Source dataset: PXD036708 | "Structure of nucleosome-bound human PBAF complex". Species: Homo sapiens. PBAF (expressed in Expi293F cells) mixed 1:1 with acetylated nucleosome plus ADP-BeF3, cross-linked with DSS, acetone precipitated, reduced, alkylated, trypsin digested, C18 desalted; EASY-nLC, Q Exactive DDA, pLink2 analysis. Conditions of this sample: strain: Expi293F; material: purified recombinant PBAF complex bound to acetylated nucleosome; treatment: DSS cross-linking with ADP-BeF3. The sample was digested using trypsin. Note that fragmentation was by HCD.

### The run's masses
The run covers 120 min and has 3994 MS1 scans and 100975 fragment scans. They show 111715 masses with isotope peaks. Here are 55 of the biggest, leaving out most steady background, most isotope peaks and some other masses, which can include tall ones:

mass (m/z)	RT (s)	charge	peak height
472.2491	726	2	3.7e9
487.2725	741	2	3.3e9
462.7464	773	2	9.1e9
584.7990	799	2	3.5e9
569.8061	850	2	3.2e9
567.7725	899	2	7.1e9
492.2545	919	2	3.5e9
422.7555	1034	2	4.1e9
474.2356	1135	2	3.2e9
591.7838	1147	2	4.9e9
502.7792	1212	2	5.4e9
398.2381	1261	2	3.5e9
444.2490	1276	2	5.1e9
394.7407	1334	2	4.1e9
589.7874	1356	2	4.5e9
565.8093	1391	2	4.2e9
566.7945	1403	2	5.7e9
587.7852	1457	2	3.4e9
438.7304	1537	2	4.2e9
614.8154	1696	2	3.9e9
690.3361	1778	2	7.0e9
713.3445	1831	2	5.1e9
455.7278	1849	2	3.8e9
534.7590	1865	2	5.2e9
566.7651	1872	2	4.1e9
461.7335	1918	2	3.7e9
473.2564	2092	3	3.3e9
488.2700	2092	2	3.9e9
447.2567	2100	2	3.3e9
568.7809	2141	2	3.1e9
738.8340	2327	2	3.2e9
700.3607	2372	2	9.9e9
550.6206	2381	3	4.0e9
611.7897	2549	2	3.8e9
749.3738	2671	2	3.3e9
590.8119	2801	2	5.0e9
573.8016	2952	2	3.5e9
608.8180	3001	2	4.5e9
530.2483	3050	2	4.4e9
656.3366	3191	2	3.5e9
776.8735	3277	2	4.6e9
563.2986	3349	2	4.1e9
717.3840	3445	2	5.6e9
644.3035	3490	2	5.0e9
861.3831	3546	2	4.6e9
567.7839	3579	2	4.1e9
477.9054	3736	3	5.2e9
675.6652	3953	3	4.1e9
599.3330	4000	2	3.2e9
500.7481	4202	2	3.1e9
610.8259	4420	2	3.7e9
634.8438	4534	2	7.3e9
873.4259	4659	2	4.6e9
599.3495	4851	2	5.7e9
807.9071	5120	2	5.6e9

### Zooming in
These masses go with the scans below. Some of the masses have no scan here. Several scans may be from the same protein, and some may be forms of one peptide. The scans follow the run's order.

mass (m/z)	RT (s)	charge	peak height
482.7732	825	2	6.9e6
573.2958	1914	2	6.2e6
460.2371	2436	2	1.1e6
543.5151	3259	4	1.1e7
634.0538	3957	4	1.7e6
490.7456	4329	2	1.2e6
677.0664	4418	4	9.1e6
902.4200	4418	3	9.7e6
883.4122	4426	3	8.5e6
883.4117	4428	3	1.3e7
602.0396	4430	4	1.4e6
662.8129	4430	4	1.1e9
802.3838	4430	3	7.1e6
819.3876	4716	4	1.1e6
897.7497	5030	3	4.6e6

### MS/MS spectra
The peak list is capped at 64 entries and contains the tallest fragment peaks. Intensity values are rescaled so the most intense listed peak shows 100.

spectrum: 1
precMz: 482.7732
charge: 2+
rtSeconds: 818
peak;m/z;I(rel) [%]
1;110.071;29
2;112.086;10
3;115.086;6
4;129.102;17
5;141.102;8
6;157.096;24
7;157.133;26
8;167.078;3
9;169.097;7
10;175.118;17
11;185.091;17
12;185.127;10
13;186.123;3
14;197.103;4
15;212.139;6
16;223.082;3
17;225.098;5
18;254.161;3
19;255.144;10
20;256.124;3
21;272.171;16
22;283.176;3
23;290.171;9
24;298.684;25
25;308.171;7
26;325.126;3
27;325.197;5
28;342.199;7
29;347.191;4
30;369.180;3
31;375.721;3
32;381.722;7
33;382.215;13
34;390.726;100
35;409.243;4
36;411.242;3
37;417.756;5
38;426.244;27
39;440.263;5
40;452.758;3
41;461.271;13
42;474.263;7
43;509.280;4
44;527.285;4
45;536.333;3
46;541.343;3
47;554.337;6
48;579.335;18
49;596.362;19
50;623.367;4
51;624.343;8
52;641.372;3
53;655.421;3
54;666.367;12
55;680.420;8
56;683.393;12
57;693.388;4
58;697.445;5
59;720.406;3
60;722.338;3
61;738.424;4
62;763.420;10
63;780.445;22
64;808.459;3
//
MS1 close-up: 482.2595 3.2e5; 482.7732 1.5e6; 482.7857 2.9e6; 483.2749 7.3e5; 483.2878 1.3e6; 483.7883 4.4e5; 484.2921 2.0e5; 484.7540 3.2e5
Proposed peptides:
* (carb)-SHGLVRPR | more likely than not, 75%
* something else | less likely, 25%
Protein: Protein polybromo-1 (PBRM1, Q86U86), if the peptide is right
Assignments: 110.071 (imm. H) | 175.118 (y_1) | 272.171 (y_2) | 112.086 (imm. R-NH3) | 255.144 (y_2-NH3) | 680.420 (y_6-NH3) | 474.263 (precursor-NH3^2+) | 417.756 (y_7^2+) | 697.445 (y_6) | 409.243 (y_7-NH3^2+) | 347.191 (b_6^2+) | 411.242 (y_3-NH3) | 325.126 (b_3) | 254.161 (y_2-H2O)

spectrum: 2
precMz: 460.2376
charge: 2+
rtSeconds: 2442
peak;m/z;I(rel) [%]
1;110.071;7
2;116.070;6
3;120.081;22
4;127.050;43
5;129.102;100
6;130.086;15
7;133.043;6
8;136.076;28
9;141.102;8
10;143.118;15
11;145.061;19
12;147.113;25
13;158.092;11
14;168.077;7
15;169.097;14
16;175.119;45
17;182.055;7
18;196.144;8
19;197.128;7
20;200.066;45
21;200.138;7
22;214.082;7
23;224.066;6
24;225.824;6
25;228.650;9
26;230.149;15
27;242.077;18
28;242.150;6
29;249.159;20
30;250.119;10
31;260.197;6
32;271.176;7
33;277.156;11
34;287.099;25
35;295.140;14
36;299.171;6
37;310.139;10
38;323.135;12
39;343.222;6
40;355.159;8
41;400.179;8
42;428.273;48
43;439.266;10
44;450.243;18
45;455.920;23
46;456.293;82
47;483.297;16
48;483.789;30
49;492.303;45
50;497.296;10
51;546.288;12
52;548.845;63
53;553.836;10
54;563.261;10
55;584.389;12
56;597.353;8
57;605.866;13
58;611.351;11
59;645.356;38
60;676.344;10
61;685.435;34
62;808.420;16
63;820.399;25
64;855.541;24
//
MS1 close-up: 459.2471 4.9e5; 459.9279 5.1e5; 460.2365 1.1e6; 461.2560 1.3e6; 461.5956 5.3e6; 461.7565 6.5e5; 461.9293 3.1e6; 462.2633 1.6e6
Proposed peptides:
* VGD(-h2o)C(cam)VFIK | less likely, 35%
* something else | more likely than not, 65%
Protein: Protein polybromo-1 (PBRM1, Q86U86), if the peptide is right
Assignments: 129.102 (a_2) | 820.399 (y_7) | 147.113 (y_1) | 120.081 (imm. F) | 130.086 (y_1-NH3) | 133.043 (imm. C(cam)) | 260.197 (y_2)

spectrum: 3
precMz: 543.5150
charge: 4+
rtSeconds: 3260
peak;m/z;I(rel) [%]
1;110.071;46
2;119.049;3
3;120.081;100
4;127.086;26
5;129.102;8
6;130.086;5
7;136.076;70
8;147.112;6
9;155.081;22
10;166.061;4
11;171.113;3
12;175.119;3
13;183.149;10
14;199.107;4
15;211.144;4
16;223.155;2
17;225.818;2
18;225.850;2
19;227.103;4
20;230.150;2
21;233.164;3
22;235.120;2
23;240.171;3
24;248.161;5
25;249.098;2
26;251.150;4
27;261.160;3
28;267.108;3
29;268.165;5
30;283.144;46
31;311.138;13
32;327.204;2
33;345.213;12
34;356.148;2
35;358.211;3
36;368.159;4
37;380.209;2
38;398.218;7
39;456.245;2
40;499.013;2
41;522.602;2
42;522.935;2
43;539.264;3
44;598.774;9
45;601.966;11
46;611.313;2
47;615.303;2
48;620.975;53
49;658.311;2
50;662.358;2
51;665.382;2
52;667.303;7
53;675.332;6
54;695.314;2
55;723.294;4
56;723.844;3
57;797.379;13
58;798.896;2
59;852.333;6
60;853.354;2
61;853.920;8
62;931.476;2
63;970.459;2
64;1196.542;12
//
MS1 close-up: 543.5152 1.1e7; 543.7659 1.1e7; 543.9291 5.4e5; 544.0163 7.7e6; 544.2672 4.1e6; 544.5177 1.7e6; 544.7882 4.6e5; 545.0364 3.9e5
Proposed peptides:
* FYGPIFIHPEETEHEPTK | almost certain, 99%
Protein: Protein polybromo-1 (PBRM1, Q86U86)
Assignments: 120.081 (imm. F) | 136.076 (imm. Y) | 620.975 (y_16^3+) | 110.071 (imm. H) | 283.144 (a_2) | 127.086 (internal-GP-CO) | 155.081 (internal-GP) | 797.379 (y_13^2+) | 311.138 (b_2) | 345.213 (y_3) | 1196.542 (y_10) | 601.966 (y_15^3+) | 183.149 (internal-PI-CO) | 598.774 (y_10^2+) | 129.102 (y_1-H2O) | 853.920 (y_14^2+) | 667.303 (y_11^2+) | 398.218 (internal-FIH) | 675.332 (y_17^3+) | 147.112 (y_1) | 130.086 (y_1-NH3) | 248.161 (y_2) | 268.165 (internal-GPI) | 723.294 (internal-PEETEH) | 211.144 (internal-PI) | 251.150 (internal-IH) | 199.107 (internal-PT) | 368.159 (b_3) | 227.103 (internal-PE) | 233.164 (internal-IF-CO) | 723.844 (y_12^2+) | 539.264 (precursor-NH3^4+) | 171.113 (internal-PT-CO) | 267.108 (internal-EH) | 261.160 (internal-IF) | 358.211 (internal-PIF) | 611.313 (y_5) | 456.245 (y_4-H2O) | 223.155 (internal-IH-CO) | 235.120 (internal-HP) | 249.098 (internal-EH-H2O) | 327.204 (y_3-H2O) | 230.150 (y_2-H2O)

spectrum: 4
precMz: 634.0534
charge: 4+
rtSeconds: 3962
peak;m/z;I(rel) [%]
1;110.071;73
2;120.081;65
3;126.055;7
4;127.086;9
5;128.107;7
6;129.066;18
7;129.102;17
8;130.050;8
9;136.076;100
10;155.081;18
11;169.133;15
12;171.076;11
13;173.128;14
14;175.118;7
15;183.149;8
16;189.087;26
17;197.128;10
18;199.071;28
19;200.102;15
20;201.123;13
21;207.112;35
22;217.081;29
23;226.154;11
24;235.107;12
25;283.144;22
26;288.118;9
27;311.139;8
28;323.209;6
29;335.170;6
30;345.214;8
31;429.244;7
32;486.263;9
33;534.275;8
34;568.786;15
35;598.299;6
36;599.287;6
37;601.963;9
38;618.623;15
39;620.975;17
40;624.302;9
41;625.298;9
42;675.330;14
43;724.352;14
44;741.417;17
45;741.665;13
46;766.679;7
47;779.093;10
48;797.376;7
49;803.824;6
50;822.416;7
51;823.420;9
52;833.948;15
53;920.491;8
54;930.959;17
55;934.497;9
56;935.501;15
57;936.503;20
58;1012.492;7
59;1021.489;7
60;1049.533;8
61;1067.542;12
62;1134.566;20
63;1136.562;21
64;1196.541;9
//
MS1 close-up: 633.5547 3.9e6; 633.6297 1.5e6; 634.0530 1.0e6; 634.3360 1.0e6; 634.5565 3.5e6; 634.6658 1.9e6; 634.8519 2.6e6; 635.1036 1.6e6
Against scan 3, this peptide measures about 362.15 Da heavier. The peaks in common include that scan's y_3, y_10, y_13^2+, y_15^3+, y_16^3+ and y_17^3+.
Proposed peptides:
* GAAYFYGPIFIHPEETEHEPTK | highly likely, 90%
Protein: Protein polybromo-1 (PBRM1, Q86U86)
Assignments: 136.076 (imm. Y) | 110.071 (imm. H) | 120.081 (imm. F) | 129.066 (b_2) | 620.975 (y_16^3+) | 930.959 (y_16^2+) | 129.102 (y_1-H2O) | 200.102 (b_3) | 675.330 (y_17^3+) | 724.352 (y_18^3+) | 1196.541 (y_10) | 601.963 (y_15^3+) | 345.214 (y_3) | 1012.492 (y_17^2+) | 797.376 (y_13^2+)

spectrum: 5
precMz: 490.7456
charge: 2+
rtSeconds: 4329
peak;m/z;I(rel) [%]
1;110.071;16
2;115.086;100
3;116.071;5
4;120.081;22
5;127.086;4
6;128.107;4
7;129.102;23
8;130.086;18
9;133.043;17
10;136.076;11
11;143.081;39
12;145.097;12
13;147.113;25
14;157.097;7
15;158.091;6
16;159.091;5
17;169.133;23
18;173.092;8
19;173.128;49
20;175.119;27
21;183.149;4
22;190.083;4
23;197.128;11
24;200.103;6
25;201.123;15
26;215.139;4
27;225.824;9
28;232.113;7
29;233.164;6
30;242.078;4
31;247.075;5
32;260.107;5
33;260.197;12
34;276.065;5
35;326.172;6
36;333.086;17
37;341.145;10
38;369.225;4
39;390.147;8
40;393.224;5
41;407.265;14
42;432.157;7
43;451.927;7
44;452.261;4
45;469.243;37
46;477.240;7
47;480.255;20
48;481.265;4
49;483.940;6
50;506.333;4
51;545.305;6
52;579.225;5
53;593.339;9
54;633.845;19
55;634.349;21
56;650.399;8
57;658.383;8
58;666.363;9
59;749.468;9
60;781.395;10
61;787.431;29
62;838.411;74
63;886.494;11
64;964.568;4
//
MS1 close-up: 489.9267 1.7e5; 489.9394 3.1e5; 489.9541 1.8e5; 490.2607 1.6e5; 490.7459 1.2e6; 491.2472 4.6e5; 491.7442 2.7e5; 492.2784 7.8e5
Proposed peptides:
* (carb)-VGDC(cam)VFIK | highly likely, 85%
* something else | less likely, 15%
Protein: Protein polybromo-1 (PBRM1, Q86U86)
Assignments: 115.086 (a_1) | 838.411 (y_7) | 143.081 (b_1) | 147.113 (y_1) | 129.102 (y_1-H2O) | 120.081 (imm. F) | 130.086 (y_1-NH3) | 333.086 (internal-GDC(cam)) | 133.043 (imm. C(cam)) | 407.265 (y_3) | 260.197 (y_2) | 781.395 (y_6) | 666.363 (y_5) | 432.157 (internal-GDC(cam)V) | 200.103 (b_2) | 506.333 (y_4)

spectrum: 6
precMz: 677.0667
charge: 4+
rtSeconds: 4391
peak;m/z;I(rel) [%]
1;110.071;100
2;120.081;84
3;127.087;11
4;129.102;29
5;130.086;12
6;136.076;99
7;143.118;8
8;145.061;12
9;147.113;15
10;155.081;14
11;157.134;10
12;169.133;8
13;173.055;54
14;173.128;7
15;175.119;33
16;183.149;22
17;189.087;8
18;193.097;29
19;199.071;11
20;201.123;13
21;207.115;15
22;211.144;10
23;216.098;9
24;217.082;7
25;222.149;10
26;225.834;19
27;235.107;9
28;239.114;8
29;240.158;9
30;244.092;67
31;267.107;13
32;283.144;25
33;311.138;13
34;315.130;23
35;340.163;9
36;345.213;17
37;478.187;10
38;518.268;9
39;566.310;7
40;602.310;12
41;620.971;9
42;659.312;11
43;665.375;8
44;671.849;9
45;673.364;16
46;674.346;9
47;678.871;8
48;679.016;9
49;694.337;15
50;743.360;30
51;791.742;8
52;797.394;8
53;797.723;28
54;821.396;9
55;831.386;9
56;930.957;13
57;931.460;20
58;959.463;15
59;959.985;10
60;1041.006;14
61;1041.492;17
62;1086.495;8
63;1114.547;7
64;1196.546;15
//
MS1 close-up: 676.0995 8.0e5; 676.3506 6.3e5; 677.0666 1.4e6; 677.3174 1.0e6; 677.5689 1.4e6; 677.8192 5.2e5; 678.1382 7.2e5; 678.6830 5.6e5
Proposed peptides: unidentified

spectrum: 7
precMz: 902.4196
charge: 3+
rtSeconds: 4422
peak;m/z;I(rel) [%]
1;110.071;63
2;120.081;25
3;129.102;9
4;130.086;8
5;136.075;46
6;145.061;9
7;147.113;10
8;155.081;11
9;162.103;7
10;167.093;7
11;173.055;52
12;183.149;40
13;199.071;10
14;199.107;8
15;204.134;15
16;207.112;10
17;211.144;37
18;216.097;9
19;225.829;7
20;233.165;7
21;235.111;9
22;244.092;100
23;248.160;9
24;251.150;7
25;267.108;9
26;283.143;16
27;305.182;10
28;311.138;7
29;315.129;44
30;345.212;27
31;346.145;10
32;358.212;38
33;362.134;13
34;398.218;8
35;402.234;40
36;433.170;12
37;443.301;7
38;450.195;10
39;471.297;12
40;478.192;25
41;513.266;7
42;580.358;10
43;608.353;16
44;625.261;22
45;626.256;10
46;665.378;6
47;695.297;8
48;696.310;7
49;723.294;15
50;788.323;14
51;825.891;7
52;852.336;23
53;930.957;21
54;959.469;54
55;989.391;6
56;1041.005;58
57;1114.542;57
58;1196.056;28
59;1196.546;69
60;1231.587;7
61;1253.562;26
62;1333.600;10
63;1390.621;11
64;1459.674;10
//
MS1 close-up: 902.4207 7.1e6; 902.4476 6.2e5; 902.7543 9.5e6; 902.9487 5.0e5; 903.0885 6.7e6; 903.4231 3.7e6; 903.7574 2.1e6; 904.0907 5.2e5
Proposed peptides:
* DGAAYFYGPIFIHPEETEHEPTK(cam) | less likely, 15%
* DGAAYFYGPIFIHPEETEHE(cam)PTK | less likely, 15%
* DGAAYFYGPIFIH(cam)PEETEHEPTK | less likely, 15%
* DGAAYFYGPIFIHPEETEH(cam)EPTK | less likely, 10%
* something else | about even, 45%
Too few site-determining ions to place the modification firmly.
Protein: Protein polybromo-1 (PBRM1, Q86U86), if the peptide is right
Assignments, taking the likeliest candidate: 244.092 (b_3) | 110.071 (imm. H) | 1041.005 (y_17^2+) | 1114.542 (y_18^2+) | 959.469 (y_16^2+) | 173.055 (b_2) | 136.075 (imm. Y) | 315.129 (b_4) | 402.234 (y_3) | 183.149 (internal-PI-CO) | 358.212 (internal-PIF) | 211.144 (internal-PI) | 1196.056 (y_19^2+) | 1253.562 (y_10) | 120.081 (imm. F) | 478.192 (b_5) | 625.261 (b_6) | 930.957 (y_15^2+) | 283.143 (internal-YF-CO) | 608.353 (internal-PIFIH) | 723.294 (internal-PEETEH) | 204.134 (y_1) | 788.323 (b_7) | 471.297 (internal-PIFI) | 1390.621 (y_11) | 155.081 (internal-GP) | 305.182 (y_2) | 450.195 (a_5) | 216.097 (a_3) | 267.108 (internal-EH) | 145.061 (a_2) | 398.218 (internal-FIH) | 199.107 (internal-PT) | 1231.587 (y_20^2+) | 513.266 (y_4-H2O) | 825.891 (y_13^2+) | 251.150 (internal-IH) | 311.138 (internal-YF)

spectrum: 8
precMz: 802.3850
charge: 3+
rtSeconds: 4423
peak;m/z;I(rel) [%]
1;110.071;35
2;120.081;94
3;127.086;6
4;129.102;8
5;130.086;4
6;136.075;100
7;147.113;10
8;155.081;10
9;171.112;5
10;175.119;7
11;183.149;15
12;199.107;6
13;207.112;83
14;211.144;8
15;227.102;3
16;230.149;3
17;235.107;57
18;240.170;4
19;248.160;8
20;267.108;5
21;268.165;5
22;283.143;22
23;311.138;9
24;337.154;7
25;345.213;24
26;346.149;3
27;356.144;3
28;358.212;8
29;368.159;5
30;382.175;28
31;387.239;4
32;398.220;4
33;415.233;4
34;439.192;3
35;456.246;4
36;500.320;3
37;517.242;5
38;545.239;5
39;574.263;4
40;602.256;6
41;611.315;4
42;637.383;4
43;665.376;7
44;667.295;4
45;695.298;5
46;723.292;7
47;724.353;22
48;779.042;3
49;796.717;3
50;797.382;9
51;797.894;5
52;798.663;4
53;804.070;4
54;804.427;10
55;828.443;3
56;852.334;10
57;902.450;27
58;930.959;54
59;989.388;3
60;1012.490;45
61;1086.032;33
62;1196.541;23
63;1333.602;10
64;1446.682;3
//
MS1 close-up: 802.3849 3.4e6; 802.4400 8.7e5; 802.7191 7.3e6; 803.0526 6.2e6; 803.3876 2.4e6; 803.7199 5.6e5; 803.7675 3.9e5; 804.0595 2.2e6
Against scan 4, the neutral mass is about 128.05 Da lighter. Recurring here: scan 4's y_3, y_10, y_13^2+, y_16^2+, y_17^2+ and y_18^3+.
Proposed peptides:
* AYFYGPIFIHPEETEHEPTK | almost certain, 99%
Protein: Protein polybromo-1 (PBRM1, Q86U86)
Assignments: 136.075 (imm. Y) | 120.081 (imm. F) | 207.112 (a_2) | 235.107 (b_2) | 930.959 (y_16^2+) | 1012.490 (y_17^2+) | 110.071 (imm. H) | 1086.032 (y_18^2+) | 382.175 (b_3) | 902.450 (y_15^2+) | 345.213 (y_3) | 1196.541 (y_10) | 283.143 (internal-YF-CO) | 724.353 (y_18^3+) | 183.149 (internal-PI-CO) | 155.081 (internal-GP) | 147.113 (y_1) | 1333.602 (y_11) | 797.382 (y_13^2+) | 311.138 (internal-YF) | 211.144 (internal-PI) | 129.102 (y_1-H2O) | 358.212 (internal-PIF) | 248.160 (y_2) | 723.292 (internal-PEETEH) | 127.086 (internal-GP-CO) | 602.256 (b_5) | 199.107 (internal-PT) | 268.165 (internal-GPI) | 545.239 (b_4) | 171.112 (internal-PT-CO) | 267.108 (internal-EH) | 517.242 (a_4) | 368.159 (internal-FYG) | 574.263 (a_5) | 130.086 (y_1-NH3) | 398.220 (internal-FIH) | 415.233 (internal-GPIF) | 456.246 (y_4-H2O) | 611.315 (y_5) | 227.102 (internal-PE) | 356.144 (internal-PEE) | 1446.682 (y_12) | 796.717 (precursor-NH3^3+) | 230.149 (y_2-H2O)

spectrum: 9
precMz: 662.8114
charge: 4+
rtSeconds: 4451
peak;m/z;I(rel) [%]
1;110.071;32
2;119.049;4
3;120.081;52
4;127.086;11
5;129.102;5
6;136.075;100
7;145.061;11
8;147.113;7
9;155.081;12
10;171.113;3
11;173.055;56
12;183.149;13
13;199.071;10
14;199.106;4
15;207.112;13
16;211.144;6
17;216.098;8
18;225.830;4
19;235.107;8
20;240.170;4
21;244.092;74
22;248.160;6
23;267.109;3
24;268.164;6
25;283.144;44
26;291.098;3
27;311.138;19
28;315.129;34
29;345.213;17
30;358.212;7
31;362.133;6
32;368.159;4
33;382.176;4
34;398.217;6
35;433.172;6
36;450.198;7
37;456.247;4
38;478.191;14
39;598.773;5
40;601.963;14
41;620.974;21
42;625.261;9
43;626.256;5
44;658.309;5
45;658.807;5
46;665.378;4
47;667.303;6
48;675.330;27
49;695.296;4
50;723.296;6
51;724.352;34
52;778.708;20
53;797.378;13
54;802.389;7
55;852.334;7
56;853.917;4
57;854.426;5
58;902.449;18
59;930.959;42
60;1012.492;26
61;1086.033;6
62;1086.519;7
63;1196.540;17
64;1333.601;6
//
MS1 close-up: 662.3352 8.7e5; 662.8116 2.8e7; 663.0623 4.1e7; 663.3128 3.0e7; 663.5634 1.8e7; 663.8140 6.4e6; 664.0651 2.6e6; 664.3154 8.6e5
Relative to scan 4, the neutral mass is about 115.03 Da heavier. The peaks in common include that scan's y_10, y_13^2+, y_15^3+, y_16^2+, y_16^3+, y_17^2+, y_17^3+ and y_18^3+. Shifted by that mass: scan 4's b_2 to 244.092 (b_3 here), b_3 to 315.129 (b_4 here).
Proposed peptides:
* DGAAYFYGPIFIHPEETEHEPTK | almost certain, 99%
Protein: Protein polybromo-1 (PBRM1, Q86U86)
Assignments: 136.075 (imm. Y) | 244.092 (b_3) | 173.055 (b_2) | 120.081 (imm. F) | 283.144 (internal-YF-CO) | 930.959 (y_16^2+) | 315.129 (b_4) | 724.352 (y_18^3+) | 110.071 (imm. H) | 675.330 (y_17^3+) | 1012.492 (y_17^2+) | 620.974 (y_16^3+) | 778.708 (y_19^3+) | 311.138 (internal-YF) | 902.449 (y_15^2+) | 345.213 (y_3) | 1196.540 (y_10) | 478.191 (b_5) | 601.963 (y_15^3+) | 207.112 (internal-AY-CO) | 183.149 (internal-PI-CO) | 797.378 (y_13^2+) | 155.081 (internal-GP) | 145.061 (a_2) | 127.086 (internal-GP-CO) | 625.261 (b_6) | 235.107 (internal-AY) | 216.098 (a_3) | 450.198 (a_5) | 802.389 (y_20^3+) | 147.113 (y_1) | 358.212 (internal-PIF) | 723.296 (internal-PEETEH) | 398.217 (internal-FIH) | 1086.033 (y_18^2+) | 667.303 (y_11^2+) | 268.164 (internal-GPI) | 211.144 (internal-PI) | 248.160 (y_2) | 1333.601 (y_11) | 598.773 (y_10^2+) | 129.102 (y_1-H2O) | 854.426 (y_14^2+ isotope) | 658.309 (precursor-H2O^4+) | 368.159 (internal-FYG) | 199.106 (internal-PT) | 853.917 (y_14^2+) | 382.176 (internal-AYF) | 456.247 (y_4-H2O) | 267.109 (internal-EH) | 171.113 (internal-PT-CO)

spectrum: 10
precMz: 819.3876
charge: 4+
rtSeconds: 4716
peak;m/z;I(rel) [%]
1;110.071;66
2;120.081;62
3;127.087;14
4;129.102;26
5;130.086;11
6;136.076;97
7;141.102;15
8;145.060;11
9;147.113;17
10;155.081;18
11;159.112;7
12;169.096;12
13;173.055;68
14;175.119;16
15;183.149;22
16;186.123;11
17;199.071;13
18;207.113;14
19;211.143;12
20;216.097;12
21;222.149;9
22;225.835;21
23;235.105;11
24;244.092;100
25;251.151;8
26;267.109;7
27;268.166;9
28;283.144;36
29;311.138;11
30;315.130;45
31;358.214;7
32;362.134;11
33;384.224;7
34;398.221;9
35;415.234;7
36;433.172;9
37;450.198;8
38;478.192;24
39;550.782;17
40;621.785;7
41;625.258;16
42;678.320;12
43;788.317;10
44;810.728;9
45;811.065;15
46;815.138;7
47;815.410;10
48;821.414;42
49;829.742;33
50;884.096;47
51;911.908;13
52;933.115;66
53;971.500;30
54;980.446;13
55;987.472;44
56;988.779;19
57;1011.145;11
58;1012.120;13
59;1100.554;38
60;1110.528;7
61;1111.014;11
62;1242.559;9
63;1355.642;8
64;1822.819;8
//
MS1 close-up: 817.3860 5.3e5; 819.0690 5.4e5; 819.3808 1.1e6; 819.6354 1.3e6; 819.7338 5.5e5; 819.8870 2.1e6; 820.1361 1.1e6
Proposed peptides:
* DGAAYFYGPIFIHPEETEHEPTK(cam)MFYK | less likely, 25%
* DGAAYFYGPIFIHPEETEHEPTKM(cam)FYK | less likely, 10%
* something else | more likely than not, 65%
Too few site-determining ions to place the modification firmly.
Protein: Protein polybromo-1 (PBRM1, Q86U86), if the peptide is right
Assignments, taking the likeliest candidate: 244.092 (b_3) | 136.076 (imm. Y) | 173.055 (b_2) | 110.071 (imm. H) | 933.115 (y_22^3+) | 120.081 (imm. F) | 884.096 (y_21^3+) | 315.130 (b_4) | 987.472 (y_23^3+) | 1100.554 (y_8) | 283.144 (internal-YF-CO) | 829.742 (y_20^3+) | 971.500 (y_7) | 129.102 (y_1-H2O) | 478.192 (b_5) | 183.149 (internal-PI-CO) | 155.081 (internal-GP) | 147.113 (y_1) | 550.782 (y_8^2+) | 625.258 (b_6) | 811.065 (y_19^3+ isotope) | 127.087 (internal-GP-CO) | 207.113 (internal-AY-CO) | 980.446 (y_15^2+) | 911.908 (y_14^2+) | 216.097 (a_3) | 211.143 (internal-PI) | 311.138 (internal-YF) | 130.086 (y_1-NH3) | 145.060 (a_2) | 235.105 (internal-AY) | 1011.145 (y_24^3+) | 788.317 (b_7) | 268.166 (internal-GPI) | 1242.559 (b_22-H2O^2+) | 398.221 (internal-FIH) | 810.728 (y_19^3+) | 450.198 (a_5) | 1822.819 (y_14) | 251.151 (internal-IH) | 358.214 (internal-PIF) | 384.224 (internal-PTK(cam)) | 1110.528 (y_17^2+) | 815.138 (precursor-NH3^4+) | 415.234 (internal-GPIF) | 267.109 (internal-EH)

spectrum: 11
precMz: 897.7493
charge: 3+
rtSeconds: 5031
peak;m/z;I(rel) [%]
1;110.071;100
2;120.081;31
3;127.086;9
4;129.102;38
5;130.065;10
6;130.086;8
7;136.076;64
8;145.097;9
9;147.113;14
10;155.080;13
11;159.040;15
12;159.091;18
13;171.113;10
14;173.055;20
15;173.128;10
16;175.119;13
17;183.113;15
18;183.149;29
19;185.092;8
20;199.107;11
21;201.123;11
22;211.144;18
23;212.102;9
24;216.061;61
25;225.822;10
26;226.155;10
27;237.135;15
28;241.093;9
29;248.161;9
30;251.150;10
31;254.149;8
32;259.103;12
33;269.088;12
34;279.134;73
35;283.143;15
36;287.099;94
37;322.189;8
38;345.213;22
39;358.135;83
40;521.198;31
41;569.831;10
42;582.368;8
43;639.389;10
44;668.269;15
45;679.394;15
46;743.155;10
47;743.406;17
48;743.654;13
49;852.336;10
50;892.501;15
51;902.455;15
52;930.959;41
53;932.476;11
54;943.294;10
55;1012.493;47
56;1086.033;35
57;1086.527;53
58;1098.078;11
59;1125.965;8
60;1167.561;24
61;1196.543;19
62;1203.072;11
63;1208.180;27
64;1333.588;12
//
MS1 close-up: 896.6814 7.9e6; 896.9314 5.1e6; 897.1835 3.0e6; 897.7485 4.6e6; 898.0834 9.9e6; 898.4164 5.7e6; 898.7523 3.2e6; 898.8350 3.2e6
Relative to scan 9, this peptide measures about 43.01 Da heavier. Recurring here: scan 9's y_1, y_2, y_3, y_10, y_15^2+, y_16^2+, y_17^2+ and y_18^2+. Shifted by that mass: that scan's b_2 to 216.061, b_3 to 287.099, b_4 to 358.135, b_5 to 521.198, b_6 to 668.269.
Proposed peptides:
* (carb)-DGAAYFYGPIFIHPEETEHEPTK | highly likely, 85%
* something else | less likely, 15%
Protein: Protein polybromo-1 (PBRM1, Q86U86)
Assignments: 110.071 (imm. H) | 287.099 (b_3) | 358.135 (b_4) | 136.076 (imm. Y) | 216.061 (b_2) | 1086.527 (y_18^2+ isotope) | 1012.493 (y_17^2+) | 930.959 (y_16^2+) | 129.102 (y_1-H2O) | 1086.033 (y_18^2+) | 120.081 (imm. F) | 521.198 (b_5) | 183.149 (internal-PI-CO) | 1167.561 (y_19^2+) | 345.213 (y_3) | 1196.543 (y_10) | 211.144 (internal-PI) | 668.269 (b_6) | 902.455 (y_15^2+) | 159.040 (b_1) | 147.113 (y_1) | 155.080 (internal-GP) | 269.088 (b_3-H2O) | 259.103 (a_3) | 1203.072 (y_20^2+) | 199.107 (internal-PT) | 251.150 (internal-IH) | 171.113 (internal-PT-CO) | 127.086 (internal-GP-CO) | 248.161 (y_2) | 130.086 (y_1-NH3)

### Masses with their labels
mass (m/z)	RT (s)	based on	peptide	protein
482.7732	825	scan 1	(carb)-SHGLVRPR (uncertain)	PBRM1, if the peptide is right
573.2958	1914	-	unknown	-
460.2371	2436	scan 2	VGD(-h2o)C(cam)VFIK (only a guess)	PBRM1, if the peptide is right
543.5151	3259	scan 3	FYGPIFIHPEETEHEPTK	PBRM1
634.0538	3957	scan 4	GAAYFYGPIFIHPEETEHEPTK	PBRM1
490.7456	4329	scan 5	(carb)-VGDC(cam)VFIK	PBRM1
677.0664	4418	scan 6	unknown	-
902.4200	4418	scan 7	DGAAYFYGPIFIHPEETEHEPTK(cam) (only a guess)	PBRM1, if the peptide is right
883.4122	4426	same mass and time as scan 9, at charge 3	DGAAYFYGPIFIHPEETEHEPTK	PBRM1
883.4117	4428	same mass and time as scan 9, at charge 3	DGAAYFYGPIFIHPEETEHEPTK	PBRM1
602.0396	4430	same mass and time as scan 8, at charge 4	AYFYGPIFIHPEETEHEPTK	PBRM1
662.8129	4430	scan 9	DGAAYFYGPIFIHPEETEHEPTK	PBRM1
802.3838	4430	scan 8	AYFYGPIFIHPEETEHEPTK	PBRM1
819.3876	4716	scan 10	DGAAYFYGPIFIHPEETEHEPTK(cam)MFYK (only a guess)	PBRM1, if the peptide is right
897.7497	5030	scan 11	(carb)-DGAAYFYGPIFIHPEETEHEPTK	PBRM1

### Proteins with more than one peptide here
- Scans 3, 4, 5, 8, 9 and 11: 5 peptides of Protein polybromo-1 (PBRM1, Q86U86). These scans cover residues 1160-1167 and 1186-1208 of its 1689 residues. Scans 1, 2, 7 and 10 may belong here too.